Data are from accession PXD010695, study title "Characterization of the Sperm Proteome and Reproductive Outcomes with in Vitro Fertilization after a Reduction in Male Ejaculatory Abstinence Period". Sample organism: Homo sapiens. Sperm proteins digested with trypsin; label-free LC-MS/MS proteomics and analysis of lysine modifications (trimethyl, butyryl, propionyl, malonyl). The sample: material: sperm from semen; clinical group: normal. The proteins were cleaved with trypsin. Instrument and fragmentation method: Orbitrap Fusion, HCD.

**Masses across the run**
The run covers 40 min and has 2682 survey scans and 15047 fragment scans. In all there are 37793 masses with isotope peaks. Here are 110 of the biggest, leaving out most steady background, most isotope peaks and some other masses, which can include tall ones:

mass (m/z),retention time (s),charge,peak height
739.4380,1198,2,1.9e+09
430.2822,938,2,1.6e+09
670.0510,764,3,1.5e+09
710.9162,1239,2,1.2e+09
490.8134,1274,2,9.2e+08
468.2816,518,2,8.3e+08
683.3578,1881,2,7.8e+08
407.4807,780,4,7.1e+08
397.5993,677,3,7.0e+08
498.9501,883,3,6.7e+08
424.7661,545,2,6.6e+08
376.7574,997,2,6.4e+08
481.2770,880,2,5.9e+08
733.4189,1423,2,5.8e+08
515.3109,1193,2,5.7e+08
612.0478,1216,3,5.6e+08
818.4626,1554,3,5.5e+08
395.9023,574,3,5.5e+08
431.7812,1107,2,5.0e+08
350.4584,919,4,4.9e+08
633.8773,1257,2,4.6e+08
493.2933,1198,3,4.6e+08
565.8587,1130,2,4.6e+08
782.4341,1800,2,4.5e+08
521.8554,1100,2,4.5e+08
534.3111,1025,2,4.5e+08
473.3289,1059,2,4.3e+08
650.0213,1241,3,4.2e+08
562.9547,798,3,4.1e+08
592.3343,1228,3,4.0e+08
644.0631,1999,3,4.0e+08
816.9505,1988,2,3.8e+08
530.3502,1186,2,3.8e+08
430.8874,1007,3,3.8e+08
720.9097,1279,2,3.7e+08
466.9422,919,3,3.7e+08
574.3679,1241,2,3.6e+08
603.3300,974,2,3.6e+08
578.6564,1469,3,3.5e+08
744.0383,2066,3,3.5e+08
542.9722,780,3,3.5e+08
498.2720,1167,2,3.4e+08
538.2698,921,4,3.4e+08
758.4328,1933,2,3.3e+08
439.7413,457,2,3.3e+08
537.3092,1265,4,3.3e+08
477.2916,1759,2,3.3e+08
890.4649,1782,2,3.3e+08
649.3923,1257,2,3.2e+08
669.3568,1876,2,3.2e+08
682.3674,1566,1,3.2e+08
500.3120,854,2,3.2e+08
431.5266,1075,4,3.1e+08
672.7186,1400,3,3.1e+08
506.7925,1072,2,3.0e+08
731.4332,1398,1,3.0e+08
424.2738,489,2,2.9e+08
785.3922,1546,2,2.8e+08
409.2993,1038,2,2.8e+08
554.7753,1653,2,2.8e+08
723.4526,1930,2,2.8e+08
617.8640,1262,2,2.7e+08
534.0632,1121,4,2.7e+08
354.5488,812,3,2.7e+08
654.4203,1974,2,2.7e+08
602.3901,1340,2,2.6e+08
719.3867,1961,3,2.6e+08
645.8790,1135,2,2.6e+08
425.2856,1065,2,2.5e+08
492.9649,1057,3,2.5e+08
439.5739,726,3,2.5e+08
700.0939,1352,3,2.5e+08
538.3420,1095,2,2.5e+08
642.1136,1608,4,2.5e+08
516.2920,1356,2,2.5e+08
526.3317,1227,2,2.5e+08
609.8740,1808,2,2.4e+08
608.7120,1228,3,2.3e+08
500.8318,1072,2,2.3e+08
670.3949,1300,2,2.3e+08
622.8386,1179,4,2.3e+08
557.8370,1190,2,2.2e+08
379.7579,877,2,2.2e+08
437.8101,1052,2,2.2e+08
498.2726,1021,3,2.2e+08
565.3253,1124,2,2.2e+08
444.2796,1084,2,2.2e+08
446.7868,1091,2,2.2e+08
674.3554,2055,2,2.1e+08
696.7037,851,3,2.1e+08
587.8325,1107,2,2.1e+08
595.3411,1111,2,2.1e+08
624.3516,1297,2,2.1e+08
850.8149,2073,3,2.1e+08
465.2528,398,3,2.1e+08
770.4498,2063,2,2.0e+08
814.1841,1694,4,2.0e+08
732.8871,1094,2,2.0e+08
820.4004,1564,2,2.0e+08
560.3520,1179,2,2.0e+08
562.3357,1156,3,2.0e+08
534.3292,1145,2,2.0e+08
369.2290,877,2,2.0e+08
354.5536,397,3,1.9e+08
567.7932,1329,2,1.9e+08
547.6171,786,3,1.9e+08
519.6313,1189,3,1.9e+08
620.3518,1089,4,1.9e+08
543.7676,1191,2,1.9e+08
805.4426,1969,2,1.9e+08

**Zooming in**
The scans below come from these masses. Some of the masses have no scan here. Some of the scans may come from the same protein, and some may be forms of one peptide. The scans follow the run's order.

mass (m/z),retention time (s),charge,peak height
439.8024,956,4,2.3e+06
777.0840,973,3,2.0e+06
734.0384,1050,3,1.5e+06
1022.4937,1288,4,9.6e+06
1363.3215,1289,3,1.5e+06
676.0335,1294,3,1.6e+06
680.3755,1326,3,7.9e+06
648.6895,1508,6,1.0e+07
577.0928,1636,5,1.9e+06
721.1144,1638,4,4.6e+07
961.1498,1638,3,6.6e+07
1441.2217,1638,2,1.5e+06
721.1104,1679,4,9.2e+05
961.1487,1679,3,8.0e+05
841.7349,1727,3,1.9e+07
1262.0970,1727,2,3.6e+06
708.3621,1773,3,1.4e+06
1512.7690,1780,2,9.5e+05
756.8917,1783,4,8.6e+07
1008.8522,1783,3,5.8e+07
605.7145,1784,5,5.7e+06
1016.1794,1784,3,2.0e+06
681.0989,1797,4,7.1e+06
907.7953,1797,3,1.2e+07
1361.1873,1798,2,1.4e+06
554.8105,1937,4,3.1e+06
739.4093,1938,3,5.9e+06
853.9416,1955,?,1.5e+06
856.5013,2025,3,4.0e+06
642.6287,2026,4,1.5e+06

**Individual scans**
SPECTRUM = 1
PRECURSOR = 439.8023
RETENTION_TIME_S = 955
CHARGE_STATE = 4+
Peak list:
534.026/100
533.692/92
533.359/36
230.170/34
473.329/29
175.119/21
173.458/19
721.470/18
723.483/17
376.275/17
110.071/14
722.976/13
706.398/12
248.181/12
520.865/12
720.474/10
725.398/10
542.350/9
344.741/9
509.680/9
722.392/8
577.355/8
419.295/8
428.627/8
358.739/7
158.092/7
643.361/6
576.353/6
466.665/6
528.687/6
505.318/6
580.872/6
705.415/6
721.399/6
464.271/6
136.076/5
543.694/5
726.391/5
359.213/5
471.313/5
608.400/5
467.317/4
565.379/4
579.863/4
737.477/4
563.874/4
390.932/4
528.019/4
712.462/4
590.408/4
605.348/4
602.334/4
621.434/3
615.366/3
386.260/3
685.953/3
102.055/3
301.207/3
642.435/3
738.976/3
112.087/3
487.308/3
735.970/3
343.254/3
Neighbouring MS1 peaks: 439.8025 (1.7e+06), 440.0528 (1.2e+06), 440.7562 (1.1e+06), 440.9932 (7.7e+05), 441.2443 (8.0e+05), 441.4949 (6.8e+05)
Putative peptide: (+229.16)-EK(+229.16)PK(+229.16)LPK(+229.16) (highly likely)
From: Solute carrier family 38 member 10 (SLC38A10, Q9HBR0)
Peak assignments:
102.055,E immonium
230.170,cleaved tag
358.739,b2++
359.213,b1+
376.275,y1+
390.932,b4+++
428.627,b5+++
466.665,y6+++
473.329,y2+
520.865,y5++
642.435,b5++

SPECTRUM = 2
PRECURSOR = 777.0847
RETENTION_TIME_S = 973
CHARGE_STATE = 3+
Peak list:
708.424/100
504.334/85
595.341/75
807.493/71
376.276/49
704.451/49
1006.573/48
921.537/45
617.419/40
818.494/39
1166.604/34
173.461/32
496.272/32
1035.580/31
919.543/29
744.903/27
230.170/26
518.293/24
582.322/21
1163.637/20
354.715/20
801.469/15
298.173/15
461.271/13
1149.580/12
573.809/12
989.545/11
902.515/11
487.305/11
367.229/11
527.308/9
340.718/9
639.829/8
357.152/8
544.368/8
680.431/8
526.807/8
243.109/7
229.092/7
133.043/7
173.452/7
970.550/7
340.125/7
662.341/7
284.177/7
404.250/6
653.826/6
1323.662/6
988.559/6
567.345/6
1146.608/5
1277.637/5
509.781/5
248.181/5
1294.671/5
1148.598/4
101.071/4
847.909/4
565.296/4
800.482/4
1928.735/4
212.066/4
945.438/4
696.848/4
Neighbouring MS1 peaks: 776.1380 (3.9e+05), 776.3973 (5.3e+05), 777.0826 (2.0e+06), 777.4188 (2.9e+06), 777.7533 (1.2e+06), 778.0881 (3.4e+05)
Putative peptide: (+229.16)-HEVIVNNQC(+57.02)STNSLQK(+229.16) (almost certain)
From: A-kinase anchor protein 4 (AKAP4, Q5JQC9)
Peak assignments:
101.071,Q immonium
133.043,C(cam) immonium
229.092,internal-NN
230.170,cleaved tag
243.109,internal-NQ
298.173,b3++
354.715,b4++
357.152,internal-NNQ
367.229,b1+
376.276,y1+
404.250,b5++
461.271,b6++
487.305,y2-NH3+
496.272,b2+
504.334,y2+
509.781,b7-NH3++
518.293,b7++
567.345,a3+
573.809,b8-NH3++
582.322,b8++
595.341,b3+
617.419,y3+
653.826,b9-NH3++
662.341,b9++
680.431,a4+
696.848,b10-H2O++
704.451,y4+
708.424,b4+
800.482,y5-H2O+
801.469,y5-NH3+
807.493,b5+
818.494,y5+
847.909,b13-H2O++
902.515,y6-NH3+
919.543,y6+
921.537,b6+
988.559,y7-H2O+
989.545,y7-NH3+
1006.573,y7+
1035.580,b7+
1146.608,b8-NH3+
1148.598,y8-H2O+
1149.580,y8-NH3+
1163.637,b8+
1166.604,y8+
1277.637,y9-NH3+
1294.671,y9+
1323.662,b9+

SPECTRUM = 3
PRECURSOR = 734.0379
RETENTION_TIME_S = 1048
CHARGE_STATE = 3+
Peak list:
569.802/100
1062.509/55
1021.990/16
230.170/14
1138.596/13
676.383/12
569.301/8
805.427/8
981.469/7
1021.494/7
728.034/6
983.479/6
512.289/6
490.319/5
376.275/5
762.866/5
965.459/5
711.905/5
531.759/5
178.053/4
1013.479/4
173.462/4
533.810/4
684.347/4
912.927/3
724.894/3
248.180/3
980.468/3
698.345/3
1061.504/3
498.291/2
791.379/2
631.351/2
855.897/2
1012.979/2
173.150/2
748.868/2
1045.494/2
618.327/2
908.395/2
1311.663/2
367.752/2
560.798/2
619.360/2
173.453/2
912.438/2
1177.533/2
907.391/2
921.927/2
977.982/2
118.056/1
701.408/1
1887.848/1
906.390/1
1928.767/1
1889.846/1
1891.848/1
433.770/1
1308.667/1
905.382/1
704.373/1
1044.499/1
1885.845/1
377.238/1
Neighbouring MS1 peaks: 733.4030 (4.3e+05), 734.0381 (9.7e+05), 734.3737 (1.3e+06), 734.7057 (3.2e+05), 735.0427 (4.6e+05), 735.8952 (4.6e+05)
Putative peptide: (+229.16)-FK(+229.16)C(+57.02)EDPC(+57.02)EGENK(+229.16) (almost certain)
From: A-kinase anchor protein 4 (AKAP4, Q5JQC9)
Peak assignments:
230.170,cleaved tag
367.752,b2++
376.275,y1+
377.238,b1+
490.319,y2+
512.289,b4++
531.759,y7++
560.798,b5-H2O++
569.802,b5++
618.327,b6++
619.360,y3+
676.383,y4+
698.345,b7++
728.034,parent-H2O+++
762.866,b8++
791.379,b9++
805.427,y5+
855.897,b10++
912.438,y11++
912.927,b11++
965.459,y6+
1044.499,y7-H2O+
1062.509,y7+
1138.596,b5+
1177.533,y8+

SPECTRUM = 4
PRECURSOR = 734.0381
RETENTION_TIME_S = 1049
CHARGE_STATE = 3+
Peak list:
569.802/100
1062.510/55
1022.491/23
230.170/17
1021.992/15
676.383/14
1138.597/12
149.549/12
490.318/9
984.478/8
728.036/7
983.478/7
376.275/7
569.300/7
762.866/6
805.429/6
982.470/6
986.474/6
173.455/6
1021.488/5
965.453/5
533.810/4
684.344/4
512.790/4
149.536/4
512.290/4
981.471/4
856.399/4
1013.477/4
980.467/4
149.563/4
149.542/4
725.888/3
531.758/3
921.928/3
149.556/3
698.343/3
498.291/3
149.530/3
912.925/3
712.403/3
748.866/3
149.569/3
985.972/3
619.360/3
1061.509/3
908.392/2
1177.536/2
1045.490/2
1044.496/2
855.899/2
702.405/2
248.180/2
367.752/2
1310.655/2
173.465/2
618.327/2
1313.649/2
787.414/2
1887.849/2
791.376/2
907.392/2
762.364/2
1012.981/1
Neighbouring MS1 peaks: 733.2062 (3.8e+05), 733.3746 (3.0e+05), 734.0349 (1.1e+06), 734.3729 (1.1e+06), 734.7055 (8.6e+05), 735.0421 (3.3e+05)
Same precursor as scan 3 and at about the same time. Recurring here: that scan's y2+, y3+, y4+, y5+, y6+, y7+, y7++ and y8+.
Putative peptide: (+229.16)-FK(+229.16)C(+57.02)EDPC(+57.02)EGENK(+229.16) (almost certain)
From: A-kinase anchor protein 4 (AKAP4, Q5JQC9)
Peak assignments:
230.170,cleaved tag
367.752,b2++
376.275,y1+
490.318,y2+
512.290,b4++
512.790,b4++ 13C
531.758,y7++
569.802,b5++
618.327,b6++
619.360,y3+
676.383,y4+
698.343,b7++
728.036,parent-H2O+++
762.364,internal-K(+229.16)C(+57.02)ED
762.866,b8++
787.414,y5-H2O+
791.376,b9++
805.429,y5+
855.899,b10++
856.399,b10++ 13C
912.925,b11++
965.453,y6+
1044.496,y7-H2O+
1045.490,y7-NH3+
1062.510,y7+
1138.597,b5+
1177.536,y8+

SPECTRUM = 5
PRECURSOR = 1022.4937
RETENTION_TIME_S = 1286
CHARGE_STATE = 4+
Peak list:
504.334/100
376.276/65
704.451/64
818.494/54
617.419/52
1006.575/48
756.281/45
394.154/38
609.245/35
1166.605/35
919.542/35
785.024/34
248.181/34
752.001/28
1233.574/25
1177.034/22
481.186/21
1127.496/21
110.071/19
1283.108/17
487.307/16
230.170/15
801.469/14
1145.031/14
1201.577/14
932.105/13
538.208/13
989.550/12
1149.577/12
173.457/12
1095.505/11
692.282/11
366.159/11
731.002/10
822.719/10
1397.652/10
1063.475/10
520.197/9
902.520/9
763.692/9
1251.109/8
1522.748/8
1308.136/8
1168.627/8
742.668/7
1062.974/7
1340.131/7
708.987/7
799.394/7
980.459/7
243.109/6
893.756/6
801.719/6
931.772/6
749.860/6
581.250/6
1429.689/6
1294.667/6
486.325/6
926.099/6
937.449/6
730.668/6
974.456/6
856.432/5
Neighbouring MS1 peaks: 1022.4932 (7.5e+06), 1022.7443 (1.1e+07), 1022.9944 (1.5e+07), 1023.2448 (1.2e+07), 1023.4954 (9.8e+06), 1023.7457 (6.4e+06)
Putative peptide: (+229.16)-C(+57.02)IHSGAM(+15.99)PQNYQ(-17.03)DSLGHEVIVNNQC(+57.02)STNSLQK(+229.16) (less likely); or (+229.16)-C(+57.02)IHSGAM(+15.99)PQ(-17.03)NYQDSLGHEVIVNNQC(+57.02)STNSLQK(+229.16) (less likely); or (+229.16)-C(+57.02)IHSGAM(+15.99)PQN(-17.03)YQDSLGHEVIVNNQC(+57.02)STNSLQK(+229.16) (less likely)
These differ only in where the modification sits.
From: A-kinase anchor protein 4 (AKAP4, Q5JQC9), if the peptide is right
Peak assignments for the leading candidate:
110.071,H immonium
230.170,cleaved tag
243.109,internal-QN
376.276,y1+
486.325,y2-H2O+
487.307,y2-NH3+
504.334,y2+
617.419,y3+
704.451,y4+
708.987,b17+++
752.001,b18+++
785.024,b19+++
801.469,y5-NH3+
818.494,y5+
822.719,b20+++
893.756,b22+++
902.520,y6-NH3+
919.542,y6+
931.772,b23+++
932.105,b23+++ 13C
974.456,b24+++
989.550,y7-NH3+
1006.575,y7+
1062.974,b17++
1063.475,b17++ 13C
1127.496,b18++
1149.577,y8-NH3+
1166.605,y8+
1177.034,b19++
1233.574,b20++
1283.108,b21++
1294.667,y9+
1340.131,b22++
1522.748,y11+

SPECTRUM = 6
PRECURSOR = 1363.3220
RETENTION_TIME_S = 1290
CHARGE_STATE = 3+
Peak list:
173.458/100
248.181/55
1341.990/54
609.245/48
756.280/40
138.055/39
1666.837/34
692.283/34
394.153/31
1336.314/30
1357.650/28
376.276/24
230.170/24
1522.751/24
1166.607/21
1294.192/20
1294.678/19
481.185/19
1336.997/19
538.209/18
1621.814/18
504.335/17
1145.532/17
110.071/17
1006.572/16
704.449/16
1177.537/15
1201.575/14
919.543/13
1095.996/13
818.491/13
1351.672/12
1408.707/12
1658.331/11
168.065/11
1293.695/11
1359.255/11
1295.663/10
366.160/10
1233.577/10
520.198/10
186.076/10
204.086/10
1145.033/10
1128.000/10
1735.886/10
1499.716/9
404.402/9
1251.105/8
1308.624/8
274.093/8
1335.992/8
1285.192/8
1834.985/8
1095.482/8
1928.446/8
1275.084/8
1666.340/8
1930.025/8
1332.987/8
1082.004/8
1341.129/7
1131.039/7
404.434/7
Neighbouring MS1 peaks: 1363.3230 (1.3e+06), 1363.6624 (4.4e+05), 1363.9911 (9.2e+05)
Compared with scan 2, the neutral mass is about 1758.71 Da heavier. Shared peaks include that scan's y1+, y2+, y4+, y5+, y6+, y7+, y8+ and y9+. Shifted by that mass, divided by the ion's charge: that scan's b3++ to 1177.537 (b19++ here).
Putative peptide: (+229.16)-C(+57.02)IHSGAMPQNYQDSLGHEVIVNNQC(+57.02)STNSLQK(+229.16) (highly likely)
From: A-kinase anchor protein 4 (AKAP4, Q5JQC9)
Peak assignments:
110.071,H immonium
230.170,cleaved tag
376.276,y1+
504.335,y2+
704.449,y4+
818.491,y5+
919.543,y6+
1006.572,y7+
1128.000,b18++
1166.607,y8+
1177.537,b19++
1294.678,y9+
1357.650,parent-NH3+++
1408.707,y10+
1522.751,y11+
1621.814,y12+

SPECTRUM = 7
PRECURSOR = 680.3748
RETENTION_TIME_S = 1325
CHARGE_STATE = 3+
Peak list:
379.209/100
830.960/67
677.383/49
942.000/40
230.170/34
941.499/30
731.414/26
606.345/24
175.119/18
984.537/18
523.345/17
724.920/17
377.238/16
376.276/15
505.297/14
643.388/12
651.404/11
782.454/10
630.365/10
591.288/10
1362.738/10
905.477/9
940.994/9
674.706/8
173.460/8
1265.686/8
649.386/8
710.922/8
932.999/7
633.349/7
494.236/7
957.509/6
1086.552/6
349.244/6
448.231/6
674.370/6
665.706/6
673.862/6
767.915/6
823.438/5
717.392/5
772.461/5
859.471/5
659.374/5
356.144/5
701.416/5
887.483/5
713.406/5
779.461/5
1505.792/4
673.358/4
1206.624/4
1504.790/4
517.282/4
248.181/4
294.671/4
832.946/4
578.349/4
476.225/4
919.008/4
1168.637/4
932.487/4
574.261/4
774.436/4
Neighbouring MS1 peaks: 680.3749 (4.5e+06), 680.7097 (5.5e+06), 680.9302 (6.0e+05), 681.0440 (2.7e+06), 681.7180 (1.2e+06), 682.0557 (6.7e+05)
Putative peptide: (+229.16)-FQTAPPGK(+229.16)YPN(+0.98)GFR (almost certain)
From: Mitochondrial carnitine/acylcarnitine carrier protein (SLC25A20, O43772)
Peak assignments:
175.119,y1+
230.170,cleaved tag
349.244,a1+
377.238,b1+
379.209,y3+
476.225,y4-H2O+
494.236,y4+
505.297,b2+
574.261,y5-NH3+
578.349,a3+
591.288,y5+
606.345,b3+
633.349,y9++
643.388,b8++
649.386,a4+
659.374,b4-H2O+
673.358,y10-NH3++
673.862,y10-NH3++ 13C
674.370,parent-H2O+++
674.706,parent-NH3+++
677.383,b4+
717.392,y11++
724.920,b9++
767.915,y12++
772.461,internal-PPGK(+229.16)Y
774.436,b5+
823.438,y13-NH3++
830.960,b11++
859.471,b12++
887.483,internal-PGK(+229.16)YPN(+0.98)
932.999,b13++
1168.637,y8+
1265.686,y9+
1362.738,y10+

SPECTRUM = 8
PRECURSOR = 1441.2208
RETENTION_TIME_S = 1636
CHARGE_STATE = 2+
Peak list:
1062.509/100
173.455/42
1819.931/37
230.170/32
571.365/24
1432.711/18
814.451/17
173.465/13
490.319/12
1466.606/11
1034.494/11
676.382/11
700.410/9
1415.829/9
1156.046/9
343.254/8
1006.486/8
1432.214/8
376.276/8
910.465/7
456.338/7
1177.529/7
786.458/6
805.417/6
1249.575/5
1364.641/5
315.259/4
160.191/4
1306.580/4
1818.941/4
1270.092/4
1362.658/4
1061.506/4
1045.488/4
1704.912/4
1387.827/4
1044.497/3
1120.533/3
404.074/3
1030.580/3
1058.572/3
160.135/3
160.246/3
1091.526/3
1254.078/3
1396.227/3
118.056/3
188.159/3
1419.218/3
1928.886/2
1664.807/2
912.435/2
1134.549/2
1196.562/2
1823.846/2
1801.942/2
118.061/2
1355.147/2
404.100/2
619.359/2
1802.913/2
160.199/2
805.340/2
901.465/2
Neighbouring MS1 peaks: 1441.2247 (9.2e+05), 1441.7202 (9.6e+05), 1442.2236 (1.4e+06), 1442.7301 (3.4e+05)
Compared with scan 4, this peptide measures about 681.33 Da heavier. Shared peaks include scan 4's y1+, y2+, y3+, y4+, y5+, y7+ and y8+. Shifted by that mass, divided by the ion's charge: that scan's b5+ to 1819.931 (b11+ here), b5++ to 910.465 (b11++ here), b10++ to 1196.562 (b16++ here).
Putative peptide: (+229.16)-LLN(+0.98)ENPFK(+229.16)C(+57.02)EDPC(+57.02)EGENK(+229.16) (almost certain)
From: A-kinase anchor protein 4 (AKAP4, Q5JQC9)
Peak assignments:
230.170,cleaved tag
315.259,a1+
343.254,b1+
376.276,y1+
456.338,b2+
490.319,y2+
571.365,b3+
619.359,y3+
676.382,y4+
700.410,b4+
786.458,a5+
805.417,y5+
814.451,b5+
901.465,b11-H2O++
910.465,b11++
912.435,y11++
1006.486,internal-PFK(+229.16)C(+57.02)ED
1030.580,a7+
1034.494,y13++
1044.497,y7-H2O+
1045.488,y7-NH3+
1058.572,b7+
1062.509,y7+
1091.526,y14++
1156.046,y15++
1177.529,y8+
1196.562,b16++
1270.092,y17++
1306.580,y9+
1387.827,a8+
1415.829,b8+
1432.214,parent-H2O++
1432.711,parent-NH3++
1466.606,y10+
1704.912,b10+
1802.913,b11-NH3+
1819.931,b11+
1823.846,y11+

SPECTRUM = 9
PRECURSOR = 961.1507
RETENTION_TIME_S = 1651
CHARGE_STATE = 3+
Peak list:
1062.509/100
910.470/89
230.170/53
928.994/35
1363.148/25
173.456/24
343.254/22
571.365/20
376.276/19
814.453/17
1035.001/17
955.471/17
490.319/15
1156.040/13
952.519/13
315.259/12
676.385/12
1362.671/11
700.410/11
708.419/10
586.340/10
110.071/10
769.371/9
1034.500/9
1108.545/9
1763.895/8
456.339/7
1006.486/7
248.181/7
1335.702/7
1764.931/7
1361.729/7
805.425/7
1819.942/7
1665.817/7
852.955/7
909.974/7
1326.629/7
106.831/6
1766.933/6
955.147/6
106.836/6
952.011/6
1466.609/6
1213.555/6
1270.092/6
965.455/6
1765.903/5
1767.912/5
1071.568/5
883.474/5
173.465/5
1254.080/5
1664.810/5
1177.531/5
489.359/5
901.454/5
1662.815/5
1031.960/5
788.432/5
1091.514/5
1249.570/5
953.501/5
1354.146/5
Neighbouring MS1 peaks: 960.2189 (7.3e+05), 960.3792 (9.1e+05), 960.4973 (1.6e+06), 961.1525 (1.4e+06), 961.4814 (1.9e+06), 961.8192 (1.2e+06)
The same neutral mass as scan 8, at another charge and at about the same time. Recurring here: scan 8's y5+, y7+, y8+, y10+, y13++, y14++, y15++ and y17++.
Putative peptide: (+229.16)-LLN(+0.98)ENPFK(+229.16)C(+57.02)EDPC(+57.02)EGENK(+229.16) (almost certain)
From: A-kinase anchor protein 4 (AKAP4, Q5JQC9)
Peak assignments:
230.170,cleaved tag
315.259,a1+
343.254,b1+
376.276,y1+
456.339,b2+
490.319,y2+
571.365,b3+
676.385,y4+
700.410,b4+
708.419,b8++
788.432,b9++
805.425,y5+
814.453,b5+
852.955,b10++
910.470,b11++
955.147,parent-H2O+++
955.471,parent-NH3+++
965.455,y6+
1006.486,internal-PFK(+229.16)C(+57.02)ED
1034.500,y13++
1035.001,y13++ 13C
1062.509,y7+
1091.514,y14++
1156.040,y15++
1177.531,y8+
1213.555,y16++
1270.092,y17++
1466.609,y10+
1819.942,b11+

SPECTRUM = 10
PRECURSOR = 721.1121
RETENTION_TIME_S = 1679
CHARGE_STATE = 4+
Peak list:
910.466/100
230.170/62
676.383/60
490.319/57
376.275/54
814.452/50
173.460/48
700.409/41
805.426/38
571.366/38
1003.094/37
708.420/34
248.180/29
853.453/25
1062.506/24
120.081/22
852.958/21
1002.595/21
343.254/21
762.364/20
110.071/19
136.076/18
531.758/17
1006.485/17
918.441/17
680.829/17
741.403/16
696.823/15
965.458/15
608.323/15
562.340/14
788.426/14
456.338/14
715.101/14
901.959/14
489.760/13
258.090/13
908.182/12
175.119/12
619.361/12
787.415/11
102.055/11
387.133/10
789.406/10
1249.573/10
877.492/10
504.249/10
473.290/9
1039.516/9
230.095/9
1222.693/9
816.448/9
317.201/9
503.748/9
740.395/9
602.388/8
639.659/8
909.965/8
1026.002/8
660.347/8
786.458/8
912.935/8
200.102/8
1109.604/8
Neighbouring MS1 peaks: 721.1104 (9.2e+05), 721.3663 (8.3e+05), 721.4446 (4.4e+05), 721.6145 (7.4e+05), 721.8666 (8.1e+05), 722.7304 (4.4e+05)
The same neutral mass as scan 8, in a different charge state. Recurring here: scan 8's b5+, b11++, y1+, y2+, y3+, y4+, y5+ and y7+.
Putative peptide: (+229.16)-LLN(+0.98)ENPFK(+229.16)C(+57.02)EDPC(+57.02)EGENK(+229.16) (almost certain)
From: A-kinase anchor protein 4 (AKAP4, Q5JQC9)
Peak assignments:
102.055,E immonium
120.081,F immonium
230.095,internal-PC(+57.02)-CO
230.170,cleaved tag
258.090,internal-PC(+57.02)
343.254,b1+
376.275,y1+
387.133,internal-PC(+57.02)E
456.338,b2+
473.290,y2-NH3+
490.319,y2+
531.758,y7++
571.366,b3+
602.388,internal-PFK(+229.16)
619.361,y3+
676.383,y4+
700.409,b4+
708.420,b8++
762.364,internal-K(+229.16)C(+57.02)ED
786.458,a5+
787.415,y5-H2O+
805.426,y5+
814.452,b5+
852.958,b10++
853.453,b10++ 13C
901.959,b11-NH3++
910.466,b11++
965.458,y6+
1006.485,internal-PFK(+229.16)C(+57.02)ED
1062.506,y7+

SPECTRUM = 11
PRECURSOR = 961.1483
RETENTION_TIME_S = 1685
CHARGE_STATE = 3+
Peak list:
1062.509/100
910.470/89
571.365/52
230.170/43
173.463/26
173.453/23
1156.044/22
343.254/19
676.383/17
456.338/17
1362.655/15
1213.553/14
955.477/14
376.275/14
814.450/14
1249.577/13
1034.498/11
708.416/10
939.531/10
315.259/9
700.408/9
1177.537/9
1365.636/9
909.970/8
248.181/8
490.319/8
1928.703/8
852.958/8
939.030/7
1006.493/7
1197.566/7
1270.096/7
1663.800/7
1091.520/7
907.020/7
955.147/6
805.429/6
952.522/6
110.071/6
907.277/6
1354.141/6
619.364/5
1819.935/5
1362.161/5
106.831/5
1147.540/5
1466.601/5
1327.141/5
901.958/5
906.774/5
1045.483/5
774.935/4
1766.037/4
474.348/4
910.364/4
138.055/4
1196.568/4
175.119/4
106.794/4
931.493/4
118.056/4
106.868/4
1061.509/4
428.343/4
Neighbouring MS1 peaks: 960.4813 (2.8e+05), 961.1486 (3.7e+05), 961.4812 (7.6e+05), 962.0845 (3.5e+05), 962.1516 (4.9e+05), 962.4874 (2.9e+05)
The same neutral mass as scan 10, at another charge and at about the same time. Shared peaks include that scan's b10++, b11++, y1+, y2+, y3+, y4+, y5+ and y7+.
Putative peptide: (+229.16)-LLN(+0.98)ENPFK(+229.16)C(+57.02)EDPC(+57.02)EGENK(+229.16) (almost certain)
From: A-kinase anchor protein 4 (AKAP4, Q5JQC9)
Peak assignments:
230.170,cleaved tag
315.259,a1+
343.254,b1+
376.275,y1+
428.343,a2+
456.338,b2+
490.319,y2+
571.365,b3+
619.364,y3+
676.383,y4+
700.408,b4+
708.416,b8++
805.429,y5+
814.450,b5+
852.958,b10++
901.958,b11-NH3++
910.470,b11++
955.147,parent-H2O+++
955.477,parent-NH3+++
1006.493,internal-PFK(+229.16)C(+57.02)ED
1034.498,y13++
1045.483,y7-NH3+
1062.509,y7+
1091.520,y14++
1156.044,y15++
1177.537,y8+
1196.568,b16++
1213.553,y16++
1270.096,y17++
1466.601,y10+
1819.935,b11+

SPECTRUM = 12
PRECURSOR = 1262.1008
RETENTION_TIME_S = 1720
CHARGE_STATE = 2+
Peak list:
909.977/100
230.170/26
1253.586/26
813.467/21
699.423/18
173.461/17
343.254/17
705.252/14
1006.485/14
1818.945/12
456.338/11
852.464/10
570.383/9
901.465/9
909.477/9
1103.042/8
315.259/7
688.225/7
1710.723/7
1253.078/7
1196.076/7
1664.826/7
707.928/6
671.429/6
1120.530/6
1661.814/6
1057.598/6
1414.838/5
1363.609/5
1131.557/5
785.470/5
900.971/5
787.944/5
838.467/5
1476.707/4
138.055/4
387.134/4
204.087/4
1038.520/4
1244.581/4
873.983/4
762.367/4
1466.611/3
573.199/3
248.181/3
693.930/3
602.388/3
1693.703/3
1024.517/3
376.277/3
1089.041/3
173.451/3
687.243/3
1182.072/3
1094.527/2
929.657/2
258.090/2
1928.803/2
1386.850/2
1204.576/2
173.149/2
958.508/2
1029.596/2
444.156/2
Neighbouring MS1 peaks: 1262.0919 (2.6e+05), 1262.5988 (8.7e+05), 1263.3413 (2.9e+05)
Relative to scan 8, this peptide measures about 358.24 Da lighter. Recurring here: scan 8's b1+ and b2+. Moved by the same mass: scan 8's b8+ to 1057.598 (b7+ here).
Putative peptide: (+229.16)-LLNENPFK(+229.16)C(+57.02)EDPC(+57.02)EGEN (almost certain)
From: A-kinase anchor protein 4 (AKAP4, Q5JQC9)
Peak assignments:
230.170,cleaved tag
258.090,internal-PC(+57.02)
315.259,a1+
343.254,b1+
387.134,internal-PC(+57.02)E
444.156,internal-PC(+57.02)EG
456.338,b2+
570.383,b3+
573.199,internal-PC(+57.02)EGE
602.388,internal-PFK(+229.16)
671.429,a4+
687.243,y6-H2O+
688.225,y6-NH3+
699.423,b4+
705.252,y6+
707.928,b8++
762.367,internal-K(+229.16)C(+57.02)ED
785.470,a5+
787.944,b9++
813.467,b5+
852.464,b10++
900.971,b11-H2O++
901.465,b11-NH3++
909.977,b11++
958.508,b12++
1006.485,internal-PFK(+229.16)C(+57.02)ED
1029.596,a7+
1038.520,b13++
1057.598,b7+
1094.527,b14-NH3++
1103.042,b14++
1131.557,b15++
1196.076,b16++
1253.586,parent-NH3++
1386.850,a8+
1414.838,b8+
1466.611,y10+
1693.703,y12-NH3+
1710.723,y12+
1818.945,b11+

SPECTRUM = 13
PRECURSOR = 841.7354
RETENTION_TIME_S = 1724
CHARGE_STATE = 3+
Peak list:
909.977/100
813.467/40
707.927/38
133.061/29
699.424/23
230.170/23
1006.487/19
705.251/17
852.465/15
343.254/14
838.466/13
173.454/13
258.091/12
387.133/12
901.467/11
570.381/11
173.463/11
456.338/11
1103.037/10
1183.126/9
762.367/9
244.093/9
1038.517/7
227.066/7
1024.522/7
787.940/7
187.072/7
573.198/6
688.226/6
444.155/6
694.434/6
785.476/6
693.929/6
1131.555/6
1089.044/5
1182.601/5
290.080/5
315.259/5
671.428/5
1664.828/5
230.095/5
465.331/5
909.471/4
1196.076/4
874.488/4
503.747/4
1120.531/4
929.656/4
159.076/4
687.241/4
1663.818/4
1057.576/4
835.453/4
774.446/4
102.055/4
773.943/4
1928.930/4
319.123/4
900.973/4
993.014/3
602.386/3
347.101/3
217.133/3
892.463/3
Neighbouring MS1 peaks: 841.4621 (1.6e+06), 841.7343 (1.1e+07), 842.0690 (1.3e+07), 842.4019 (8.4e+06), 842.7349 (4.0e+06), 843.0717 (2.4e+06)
Same neutral mass as scan 12, at another charge and at about the same time. The peaks in common include that scan's b9++, b10++, b11++, b13++, b14++, b15++, b16++ and y6+.
Putative peptide: (+229.16)-LLNENPFK(+229.16)C(+57.02)EDPC(+57.02)EGEN (almost certain)
From: A-kinase anchor protein 4 (AKAP4, Q5JQC9)
Peak assignments:
102.055,E immonium
133.061,y1+
159.076,internal-EG-CO
187.072,internal-EG
230.095,internal-PC(+57.02)-CO
230.170,cleaved tag
244.093,y2-H2O+
258.091,internal-PC(+57.02)
290.080,internal-C(+57.02)E
315.259,a1+
319.123,y3+
343.254,b1+
347.101,internal-C(+57.02)EG
387.133,internal-PC(+57.02)E
444.155,internal-PC(+57.02)EG
456.338,b2+
570.381,b3+
573.198,internal-PC(+57.02)EGE
602.386,internal-PFK(+229.16)
671.428,a4+
687.241,y6-H2O+
688.226,y6-NH3+
699.424,b4+
705.251,y6+
707.927,b8++
762.367,internal-K(+229.16)C(+57.02)ED
785.476,a5+
787.940,b9++
813.467,b5+
852.465,b10++
900.973,b11-H2O++
901.467,b11-NH3++
909.977,b11++
1006.487,internal-PFK(+229.16)C(+57.02)ED
1038.517,b13++
1103.037,b14++
1131.555,b15++
1196.076,b16++

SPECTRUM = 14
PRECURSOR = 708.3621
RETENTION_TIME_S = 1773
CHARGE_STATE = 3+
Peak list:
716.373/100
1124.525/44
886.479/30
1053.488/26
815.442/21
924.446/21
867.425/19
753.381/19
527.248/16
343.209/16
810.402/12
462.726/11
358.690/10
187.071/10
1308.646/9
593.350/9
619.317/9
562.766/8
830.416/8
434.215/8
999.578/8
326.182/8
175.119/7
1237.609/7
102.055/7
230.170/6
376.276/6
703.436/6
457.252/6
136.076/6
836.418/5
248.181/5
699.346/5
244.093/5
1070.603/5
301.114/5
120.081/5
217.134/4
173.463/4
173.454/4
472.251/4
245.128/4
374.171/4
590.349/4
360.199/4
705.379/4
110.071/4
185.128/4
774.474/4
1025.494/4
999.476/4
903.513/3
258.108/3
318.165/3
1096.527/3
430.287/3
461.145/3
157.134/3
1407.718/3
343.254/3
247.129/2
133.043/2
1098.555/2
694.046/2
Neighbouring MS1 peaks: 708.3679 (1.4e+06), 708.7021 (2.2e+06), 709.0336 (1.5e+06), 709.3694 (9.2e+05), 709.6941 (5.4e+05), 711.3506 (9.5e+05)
Putative peptide: (+229.16)-LSYC(+57.02)GGGEALAVPFEPAR (almost certain)
From: UPF0598 protein C8orf82 (C8orf82, Q6P1X6)
Peak assignments:
102.055,E immonium
120.081,F immonium
133.043,C(cam) immonium
136.076,Y immonium
157.134,internal-AL-CO
175.119,y1+
185.128,internal-AL
187.071,internal-GE
217.134,internal-PF-CO
230.170,cleaved tag
244.093,internal-GGE
245.128,internal-PF
258.108,internal-GEA
301.114,internal-GGGE
326.182,y3-NH3+
343.209,y3+
343.254,b1+
358.690,y6++
374.171,internal-PFE
430.287,b2+
472.251,y4+
593.350,b3+
619.317,y5+
699.346,y6-NH3+
716.373,y6+
753.381,b4+
810.402,b5+
815.442,y7+
867.425,b6+
886.479,y8+
924.446,b7+
1025.494,a8+
1053.488,b8+
1070.603,y10+
1096.527,a9+
1124.525,b9+
1237.609,b10+
1308.646,b11+
1407.718,b12+

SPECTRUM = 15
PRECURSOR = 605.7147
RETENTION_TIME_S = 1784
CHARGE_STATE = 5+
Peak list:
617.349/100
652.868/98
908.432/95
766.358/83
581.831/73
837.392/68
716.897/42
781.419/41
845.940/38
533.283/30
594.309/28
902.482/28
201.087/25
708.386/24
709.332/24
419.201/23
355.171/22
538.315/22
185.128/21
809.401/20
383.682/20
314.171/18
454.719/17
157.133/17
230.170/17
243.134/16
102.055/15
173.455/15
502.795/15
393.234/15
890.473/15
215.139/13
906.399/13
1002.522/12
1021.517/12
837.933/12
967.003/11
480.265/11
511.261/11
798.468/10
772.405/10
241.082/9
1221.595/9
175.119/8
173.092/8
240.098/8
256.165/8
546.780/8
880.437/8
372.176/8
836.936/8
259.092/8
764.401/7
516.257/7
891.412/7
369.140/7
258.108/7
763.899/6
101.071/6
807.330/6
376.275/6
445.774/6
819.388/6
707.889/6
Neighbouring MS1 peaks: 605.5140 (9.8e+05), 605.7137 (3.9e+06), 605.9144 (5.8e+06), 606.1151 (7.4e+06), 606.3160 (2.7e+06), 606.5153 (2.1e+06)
Putative peptide: (+229.16)-YSNDGAALAELEEQAASANK(+229.16)PNFR (almost certain)
From: A-kinase anchor protein 4 (AKAP4, Q5JQC9)
Peak assignments:
101.071,Q immonium
102.055,E immonium
157.133,internal-AL-CO
173.092,internal-AE-CO
175.119,y1+
185.128,internal-AL
201.087,internal-AE
215.139,internal-EL-CO
230.170,cleaved tag
240.098,internal-EQ-H2O
241.082,internal-EE-H2O
243.134,internal-EL
256.165,internal-AAL
258.108,internal-EQ
259.092,internal-EE
314.171,internal-LAE
372.176,internal-ELE
393.234,b1+
419.201,y3-NH3+
445.774,y5++
480.265,b2+
502.795,y6++
516.257,y4-NH3+
533.283,y4+
538.315,y7++
581.831,y8++
594.309,b3+
617.349,y9++
652.868,y10++
707.889,y11-H2O++
708.386,y11-NH3++
709.332,b4+
716.897,y11++
766.358,b5+
781.419,y12++
809.401,a6+
819.388,b6-H2O+
836.936,y13-H2O++
837.392,b6+
845.940,y13++
880.437,a7+
891.412,b7-NH3+
902.482,y14++
908.432,b7+
967.003,y15++
1002.522,y16++
1021.517,b8+
1221.595,b10+

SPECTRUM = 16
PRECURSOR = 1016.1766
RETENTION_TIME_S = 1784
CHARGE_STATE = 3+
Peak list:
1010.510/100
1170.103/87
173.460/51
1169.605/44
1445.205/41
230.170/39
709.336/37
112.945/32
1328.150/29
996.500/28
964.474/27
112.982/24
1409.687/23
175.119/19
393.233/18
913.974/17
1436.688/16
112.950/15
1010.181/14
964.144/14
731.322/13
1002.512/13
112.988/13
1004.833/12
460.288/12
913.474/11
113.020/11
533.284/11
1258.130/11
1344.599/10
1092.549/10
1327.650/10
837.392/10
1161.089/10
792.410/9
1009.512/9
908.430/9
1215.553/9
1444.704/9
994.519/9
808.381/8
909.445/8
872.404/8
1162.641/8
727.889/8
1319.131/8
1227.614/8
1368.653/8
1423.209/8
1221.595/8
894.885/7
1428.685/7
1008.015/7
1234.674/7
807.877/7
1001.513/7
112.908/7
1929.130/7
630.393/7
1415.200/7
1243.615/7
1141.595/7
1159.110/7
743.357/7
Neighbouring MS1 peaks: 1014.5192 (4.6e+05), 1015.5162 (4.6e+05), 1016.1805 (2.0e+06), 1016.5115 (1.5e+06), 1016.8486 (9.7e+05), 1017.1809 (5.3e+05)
Putative peptide: (+229.16)-YSNDGAALAELEEQAASANK(+229.16)PNFR, carrying a sodium ion in place of a proton (+21.982 Da) at an undetermined site (about even)
From: A-kinase anchor protein 4 (AKAP4, Q5JQC9), if the peptide is right
Peak assignments:
175.119,y1+
230.170,cleaved tag
393.233,b1+
533.284,y4+
709.336,b4+
792.410,y12++
837.392,b6+
908.430,b7+
913.474,y14++
913.974,y14++ 13C
1010.181,parent-H2O+++
1010.510,parent-NH3+++
1092.549,b9+
1161.089,y20-NH3++
1162.641,y8+
1169.605,y20++
1170.103,y20++ 13C
1221.595,b10+
1319.131,y23-NH3++
1327.650,y23++
1328.150,y23++ 13C

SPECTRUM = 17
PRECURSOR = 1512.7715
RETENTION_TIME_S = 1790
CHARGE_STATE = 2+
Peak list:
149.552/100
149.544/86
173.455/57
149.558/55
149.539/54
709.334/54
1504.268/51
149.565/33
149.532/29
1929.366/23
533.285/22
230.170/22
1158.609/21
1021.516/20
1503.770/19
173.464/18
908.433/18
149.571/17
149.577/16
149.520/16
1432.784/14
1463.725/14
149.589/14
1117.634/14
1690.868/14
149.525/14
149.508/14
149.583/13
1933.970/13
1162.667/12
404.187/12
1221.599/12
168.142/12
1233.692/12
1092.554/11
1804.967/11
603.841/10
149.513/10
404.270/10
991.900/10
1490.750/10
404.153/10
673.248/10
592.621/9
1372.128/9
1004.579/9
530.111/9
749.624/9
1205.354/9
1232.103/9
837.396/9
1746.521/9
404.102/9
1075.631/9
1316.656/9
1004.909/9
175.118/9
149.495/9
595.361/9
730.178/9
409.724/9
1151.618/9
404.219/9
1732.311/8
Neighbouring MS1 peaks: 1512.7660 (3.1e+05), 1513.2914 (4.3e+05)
The same neutral mass as scan 15, at another charge and at about the same time. The peaks in common include scan 15's b4+, b6+, b7+, b8+, b10+, y1+ and y4+.
Putative peptide: (+229.16)-YSNDGAALAELEEQAASANK(+229.16)PNFR (almost certain)
From: A-kinase anchor protein 4 (AKAP4, Q5JQC9)
Peak assignments:
175.118,y1+
230.170,cleaved tag
533.285,y4+
709.334,b4+
837.396,b6+
908.433,b7+
1004.579,y6+
1021.516,b8+
1075.631,y7+
1092.554,b9+
1158.609,y20++
1162.667,y8+
1221.599,b10+
1233.692,y9+
1316.656,y23++
1432.784,y11+
1463.725,b12+
1503.770,parent-H2O++
1504.268,parent-NH3++
1690.868,y13+

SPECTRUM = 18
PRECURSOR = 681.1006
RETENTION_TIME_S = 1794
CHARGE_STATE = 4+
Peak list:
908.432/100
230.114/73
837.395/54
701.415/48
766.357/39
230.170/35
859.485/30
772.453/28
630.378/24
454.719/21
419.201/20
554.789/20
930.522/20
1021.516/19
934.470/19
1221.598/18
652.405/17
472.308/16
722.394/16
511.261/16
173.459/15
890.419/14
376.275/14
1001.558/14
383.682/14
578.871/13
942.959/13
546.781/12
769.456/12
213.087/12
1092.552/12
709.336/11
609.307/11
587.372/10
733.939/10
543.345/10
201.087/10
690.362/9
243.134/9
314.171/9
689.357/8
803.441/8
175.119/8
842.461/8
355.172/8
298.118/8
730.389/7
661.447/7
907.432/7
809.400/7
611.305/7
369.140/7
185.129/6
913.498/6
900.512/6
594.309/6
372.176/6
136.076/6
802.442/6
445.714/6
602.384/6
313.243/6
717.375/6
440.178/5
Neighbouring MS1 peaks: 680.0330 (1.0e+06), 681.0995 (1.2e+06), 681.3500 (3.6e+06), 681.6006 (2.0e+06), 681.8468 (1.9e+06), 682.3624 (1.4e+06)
Relative to scan 17, this peptide measures about 303.16 Da lighter. Recurring here: that scan's b4+, b6+, b7+, b8+, b9+ and b10+. Shifted by that mass: scan 17's y6+ to 701.415 (y4+ here), y9+ to 930.522 (y7+ here).
Putative peptide: (+229.16)-YSNDGAALAELEEQAASANK(+229.16)PN (almost certain)
From: A-kinase anchor protein 4 (AKAP4, Q5JQC9)
Peak assignments:
136.076,Y immonium
185.129,internal-AL
201.087,internal-AE
213.087,y2-NH3+
230.114,y2+
230.170,cleaved tag
243.134,internal-EL
314.171,internal-LAE
372.176,internal-ELE
472.308,internal-NK(+229.16)
543.345,internal-ANK(+229.16)
587.372,y3+
594.309,b3+
630.378,internal-SANK(+229.16)
701.415,y4+
709.336,b4+
766.357,b5+
772.453,y5+
809.400,a6+
837.395,b6+
842.461,y6-NH3+
859.485,y6+
890.419,b7-H2O+
908.432,b7+
913.498,y7-NH3+
930.522,y7+
1001.558,y8+
1021.516,b8+
1092.552,b9+
1221.598,b10+

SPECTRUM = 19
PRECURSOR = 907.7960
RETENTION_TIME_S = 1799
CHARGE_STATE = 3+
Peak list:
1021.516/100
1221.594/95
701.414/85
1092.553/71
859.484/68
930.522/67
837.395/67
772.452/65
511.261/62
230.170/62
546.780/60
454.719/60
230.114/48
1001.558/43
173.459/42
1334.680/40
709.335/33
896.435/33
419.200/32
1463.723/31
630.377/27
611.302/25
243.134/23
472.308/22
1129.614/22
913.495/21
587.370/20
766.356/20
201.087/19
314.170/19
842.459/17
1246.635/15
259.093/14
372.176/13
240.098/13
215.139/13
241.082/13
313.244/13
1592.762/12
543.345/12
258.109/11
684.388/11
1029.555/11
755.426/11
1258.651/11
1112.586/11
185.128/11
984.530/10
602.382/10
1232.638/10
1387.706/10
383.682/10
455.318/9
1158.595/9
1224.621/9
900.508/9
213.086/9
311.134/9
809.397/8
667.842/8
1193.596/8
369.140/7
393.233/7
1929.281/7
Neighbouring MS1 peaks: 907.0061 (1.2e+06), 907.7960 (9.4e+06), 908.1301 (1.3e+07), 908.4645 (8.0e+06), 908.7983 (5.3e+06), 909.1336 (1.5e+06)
The same neutral mass as scan 18, in a different charge state and at about the same time. Shared peaks include scan 18's b10+, y2+, y3+, y4+, y5+, y6+, y7+ and y8+.
Putative peptide: (+229.16)-YSNDGAALAELEEQAASANK(+229.16)PN (almost certain)
From: A-kinase anchor protein 4 (AKAP4, Q5JQC9)
Peak assignments:
185.128,internal-AL
201.087,internal-AE
213.086,y2-NH3+
215.139,internal-EL-CO
230.114,y2+
230.170,cleaved tag
240.098,internal-EQ-H2O
241.082,internal-EE-H2O
243.134,internal-EL
258.109,internal-EQ
259.093,internal-EE
314.170,internal-LAE
372.176,internal-ELE
393.233,b1+
455.318,internal-K(+229.16)P
472.308,internal-NK(+229.16)
543.345,internal-ANK(+229.16)
587.370,y3+
630.377,internal-SANK(+229.16)
684.388,y4-NH3+
701.414,y4+
709.335,b4+
755.426,y5-NH3+
766.356,b5+
772.452,y5+
809.397,a6+
837.395,b6+
842.459,y6-NH3+
859.484,y6+
913.495,y7-NH3+
930.522,y7+
984.530,y8-NH3+
1001.558,y8+
1021.516,b8+
1092.553,b9+
1112.586,y9-NH3+
1129.614,y9+
1193.596,a10+
1221.594,b10+
1246.635,b20++
1258.651,y10+
1334.680,b11+
1387.706,y11+
1463.723,b12+
1592.762,b13+

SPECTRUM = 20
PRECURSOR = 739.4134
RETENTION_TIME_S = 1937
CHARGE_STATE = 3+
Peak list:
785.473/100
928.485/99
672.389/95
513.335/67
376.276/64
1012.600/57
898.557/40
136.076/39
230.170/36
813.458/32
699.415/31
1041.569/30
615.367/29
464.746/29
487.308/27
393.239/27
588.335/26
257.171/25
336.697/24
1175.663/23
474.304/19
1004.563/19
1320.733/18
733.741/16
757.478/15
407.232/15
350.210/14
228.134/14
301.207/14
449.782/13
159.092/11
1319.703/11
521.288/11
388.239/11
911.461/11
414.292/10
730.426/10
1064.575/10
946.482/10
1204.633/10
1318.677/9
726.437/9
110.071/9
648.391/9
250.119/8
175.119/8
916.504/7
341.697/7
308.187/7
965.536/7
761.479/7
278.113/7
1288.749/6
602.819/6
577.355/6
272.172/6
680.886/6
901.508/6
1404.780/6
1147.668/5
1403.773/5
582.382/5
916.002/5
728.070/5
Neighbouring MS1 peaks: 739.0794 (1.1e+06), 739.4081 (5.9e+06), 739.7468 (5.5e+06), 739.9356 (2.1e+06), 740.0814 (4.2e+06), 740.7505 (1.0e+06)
Putative peptide: (+229.16)-SAVQGLLNYINNWHK(+229.16) selected as M+1 (highly likely)
Peak assignments:
110.071,H immonium
136.076,Y immonium
159.092,W immonium
228.134,internal-VQ
230.170,cleaved tag
250.119,internal-NY-CO
257.171,y2++
278.113,internal-NY
341.697,y3-NH3++
350.210,y3++
376.276,y1+
388.239,b2+
407.232,y4++
487.308,b3+
513.335,y2+
615.367,b4+
672.389,b5+
699.415,y3+
757.478,a6+
785.473,b6+
813.458,y4+
898.557,b7+
1012.600,b8+
1147.668,a9+
1175.663,b9+
1288.749,b10+

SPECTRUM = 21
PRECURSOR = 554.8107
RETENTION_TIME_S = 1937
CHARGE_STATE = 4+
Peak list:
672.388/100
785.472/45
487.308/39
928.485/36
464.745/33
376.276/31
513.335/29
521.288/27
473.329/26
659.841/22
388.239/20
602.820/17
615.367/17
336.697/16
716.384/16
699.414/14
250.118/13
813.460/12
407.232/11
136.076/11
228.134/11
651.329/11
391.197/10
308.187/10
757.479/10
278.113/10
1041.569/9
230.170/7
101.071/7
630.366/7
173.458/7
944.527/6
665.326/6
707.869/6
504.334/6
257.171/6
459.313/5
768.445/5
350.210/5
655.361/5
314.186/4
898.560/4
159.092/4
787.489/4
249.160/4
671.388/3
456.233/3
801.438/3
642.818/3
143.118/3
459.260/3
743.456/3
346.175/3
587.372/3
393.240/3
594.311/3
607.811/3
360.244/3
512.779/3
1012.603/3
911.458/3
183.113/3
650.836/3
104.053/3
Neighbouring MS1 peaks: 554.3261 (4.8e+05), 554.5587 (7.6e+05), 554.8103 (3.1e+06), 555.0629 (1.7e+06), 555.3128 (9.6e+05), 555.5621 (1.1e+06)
Putative peptide: (+229.16)-GLIEGNDIYGNALAGIQIR (highly likely)
From: F-box only protein 11 (FBXO11, Q86XK2)
Peak assignments:
101.071,Q immonium
136.076,Y immonium
230.170,cleaved tag
699.414,b5+
813.460,b6+
911.458,b7-NH3+
928.485,b7+
1041.569,b8+

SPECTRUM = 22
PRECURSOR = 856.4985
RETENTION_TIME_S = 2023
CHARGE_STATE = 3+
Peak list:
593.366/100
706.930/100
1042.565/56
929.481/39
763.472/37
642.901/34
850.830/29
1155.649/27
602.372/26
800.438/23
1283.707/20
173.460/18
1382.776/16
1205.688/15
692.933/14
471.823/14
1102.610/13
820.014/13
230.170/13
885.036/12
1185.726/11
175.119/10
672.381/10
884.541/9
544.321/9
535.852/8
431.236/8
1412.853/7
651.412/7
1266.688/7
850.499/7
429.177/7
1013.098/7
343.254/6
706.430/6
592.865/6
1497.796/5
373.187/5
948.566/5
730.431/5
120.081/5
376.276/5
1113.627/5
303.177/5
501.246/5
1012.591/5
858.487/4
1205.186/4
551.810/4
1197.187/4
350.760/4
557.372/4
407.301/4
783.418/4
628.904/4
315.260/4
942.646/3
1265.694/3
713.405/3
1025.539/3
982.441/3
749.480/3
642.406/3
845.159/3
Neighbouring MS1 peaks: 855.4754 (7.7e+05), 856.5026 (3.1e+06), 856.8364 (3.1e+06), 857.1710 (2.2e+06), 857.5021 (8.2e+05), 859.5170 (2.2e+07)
Putative peptide: (+229.16)-IK(+229.16)LEQDVQILEQQLQQR (highly likely)
From: Dynein regulatory complex protein 1 (DRC1, Q96MC2)
Peak assignments:
175.119,y1+
230.170,cleaved tag
303.177,y2+
315.260,a1+
343.254,b1+
350.760,b2++
407.301,b3++
431.236,y3+
471.823,b4++
535.852,b5++
544.321,y4+
593.366,b6++
642.901,b7++
672.381,y5+
706.930,b8++
763.472,b9++
783.418,y6-NH3+
800.438,y6+
820.014,b10++
850.499,parent-H2O+++
850.830,parent-NH3+++
884.541,b11++
885.036,b11++ 13C
929.481,y7+
942.646,b4+
948.566,b12++
1012.591,b13++
1013.098,b13++ 13C
1025.539,y8-NH3+
1042.565,y8+
1155.649,y9+
1185.726,b6+
1197.187,b16++
1265.694,y10-H2O+
1266.688,y10-NH3+
1283.707,y10+
1382.776,y11+
1412.853,b8+
1497.796,y12+

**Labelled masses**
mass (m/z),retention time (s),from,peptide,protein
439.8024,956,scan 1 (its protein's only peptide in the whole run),(+229.16)-EK(+229.16)PK(+229.16)LPK(+229.16),SLC38A10 (rests on one peptide)
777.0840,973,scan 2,(+229.16)-HEVIVNNQC(+57.02)STNSLQK(+229.16),AKAP4
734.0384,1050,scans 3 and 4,(+229.16)-FK(+229.16)C(+57.02)EDPC(+57.02)EGENK(+229.16),AKAP4
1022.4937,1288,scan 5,(+229.16)-C(+57.02)IHSGAM(+15.99)PQNYQ(-17.03)DSLGHEVIVNNQC(+57.02)STNSLQK(+229.16) (only a guess),"AKAP4, if the peptide is right"
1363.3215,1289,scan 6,(+229.16)-C(+57.02)IHSGAMPQNYQDSLGHEVIVNNQC(+57.02)STNSLQK(+229.16),AKAP4
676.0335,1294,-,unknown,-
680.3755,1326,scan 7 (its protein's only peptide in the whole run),(+229.16)-FQTAPPGK(+229.16)YPN(+0.98)GFR,SLC25A20 (rests on one peptide)
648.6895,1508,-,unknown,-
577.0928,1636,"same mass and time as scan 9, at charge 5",(+229.16)-LLN(+0.98)ENPFK(+229.16)C(+57.02)EDPC(+57.02)EGENK(+229.16),AKAP4
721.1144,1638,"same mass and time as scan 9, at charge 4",(+229.16)-LLN(+0.98)ENPFK(+229.16)C(+57.02)EDPC(+57.02)EGENK(+229.16),AKAP4
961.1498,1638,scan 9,(+229.16)-LLN(+0.98)ENPFK(+229.16)C(+57.02)EDPC(+57.02)EGENK(+229.16),AKAP4
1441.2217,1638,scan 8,(+229.16)-LLN(+0.98)ENPFK(+229.16)C(+57.02)EDPC(+57.02)EGENK(+229.16),AKAP4
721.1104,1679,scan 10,(+229.16)-LLN(+0.98)ENPFK(+229.16)C(+57.02)EDPC(+57.02)EGENK(+229.16),AKAP4
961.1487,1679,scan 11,(+229.16)-LLN(+0.98)ENPFK(+229.16)C(+57.02)EDPC(+57.02)EGENK(+229.16),AKAP4
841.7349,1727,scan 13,(+229.16)-LLNENPFK(+229.16)C(+57.02)EDPC(+57.02)EGEN,AKAP4
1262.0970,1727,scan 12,(+229.16)-LLNENPFK(+229.16)C(+57.02)EDPC(+57.02)EGEN,AKAP4
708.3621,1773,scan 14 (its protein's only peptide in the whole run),(+229.16)-LSYC(+57.02)GGGEALAVPFEPAR,C8orf82 (rests on one peptide)
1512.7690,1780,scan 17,(+229.16)-YSNDGAALAELEEQAASANK(+229.16)PNFR,AKAP4
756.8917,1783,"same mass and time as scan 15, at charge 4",(+229.16)-YSNDGAALAELEEQAASANK(+229.16)PNFR,AKAP4
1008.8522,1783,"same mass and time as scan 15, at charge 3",(+229.16)-YSNDGAALAELEEQAASANK(+229.16)PNFR,AKAP4
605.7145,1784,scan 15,(+229.16)-YSNDGAALAELEEQAASANK(+229.16)PNFR,AKAP4
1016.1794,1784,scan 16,(+229.16)-YSNDGAALAELEEQAASANK(+229.16)PNFR with a sodium ion in place of a proton (+21.982 Da) (unlocalised) (only a guess),"AKAP4, if the peptide is right"
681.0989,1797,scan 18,(+229.16)-YSNDGAALAELEEQAASANK(+229.16)PN,AKAP4
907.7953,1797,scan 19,(+229.16)-YSNDGAALAELEEQAASANK(+229.16)PN,AKAP4
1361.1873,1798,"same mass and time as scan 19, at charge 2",(+229.16)-YSNDGAALAELEEQAASANK(+229.16)PN,AKAP4
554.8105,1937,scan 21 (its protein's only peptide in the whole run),(+229.16)-GLIEGNDIYGNALAGIQIR,FBXO11 (rests on one peptide)
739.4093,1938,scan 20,(+229.16)-SAVQGLLNYINNWHK(+229.16) selected as M+1,-
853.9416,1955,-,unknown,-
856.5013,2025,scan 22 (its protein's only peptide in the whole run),(+229.16)-IK(+229.16)LEQDVQILEQQLQQR,DRC1 (rests on one peptide)
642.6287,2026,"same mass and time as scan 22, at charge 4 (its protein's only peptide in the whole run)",(+229.16)-IK(+229.16)LEQDVQILEQQLQQR,DRC1 (rests on one peptide)

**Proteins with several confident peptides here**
- Scans 2, 3, 4, 6, 8, 9, 10, 11, 12, 13, 15, 17, 18 and 19: 7 peptides of A-kinase anchor protein 4 (AKAP4, Q5JQC9). These scans cover residues 637-654, 714-737 and 741-772 of its 854 residues. Scans 5 and 16 may belong here too.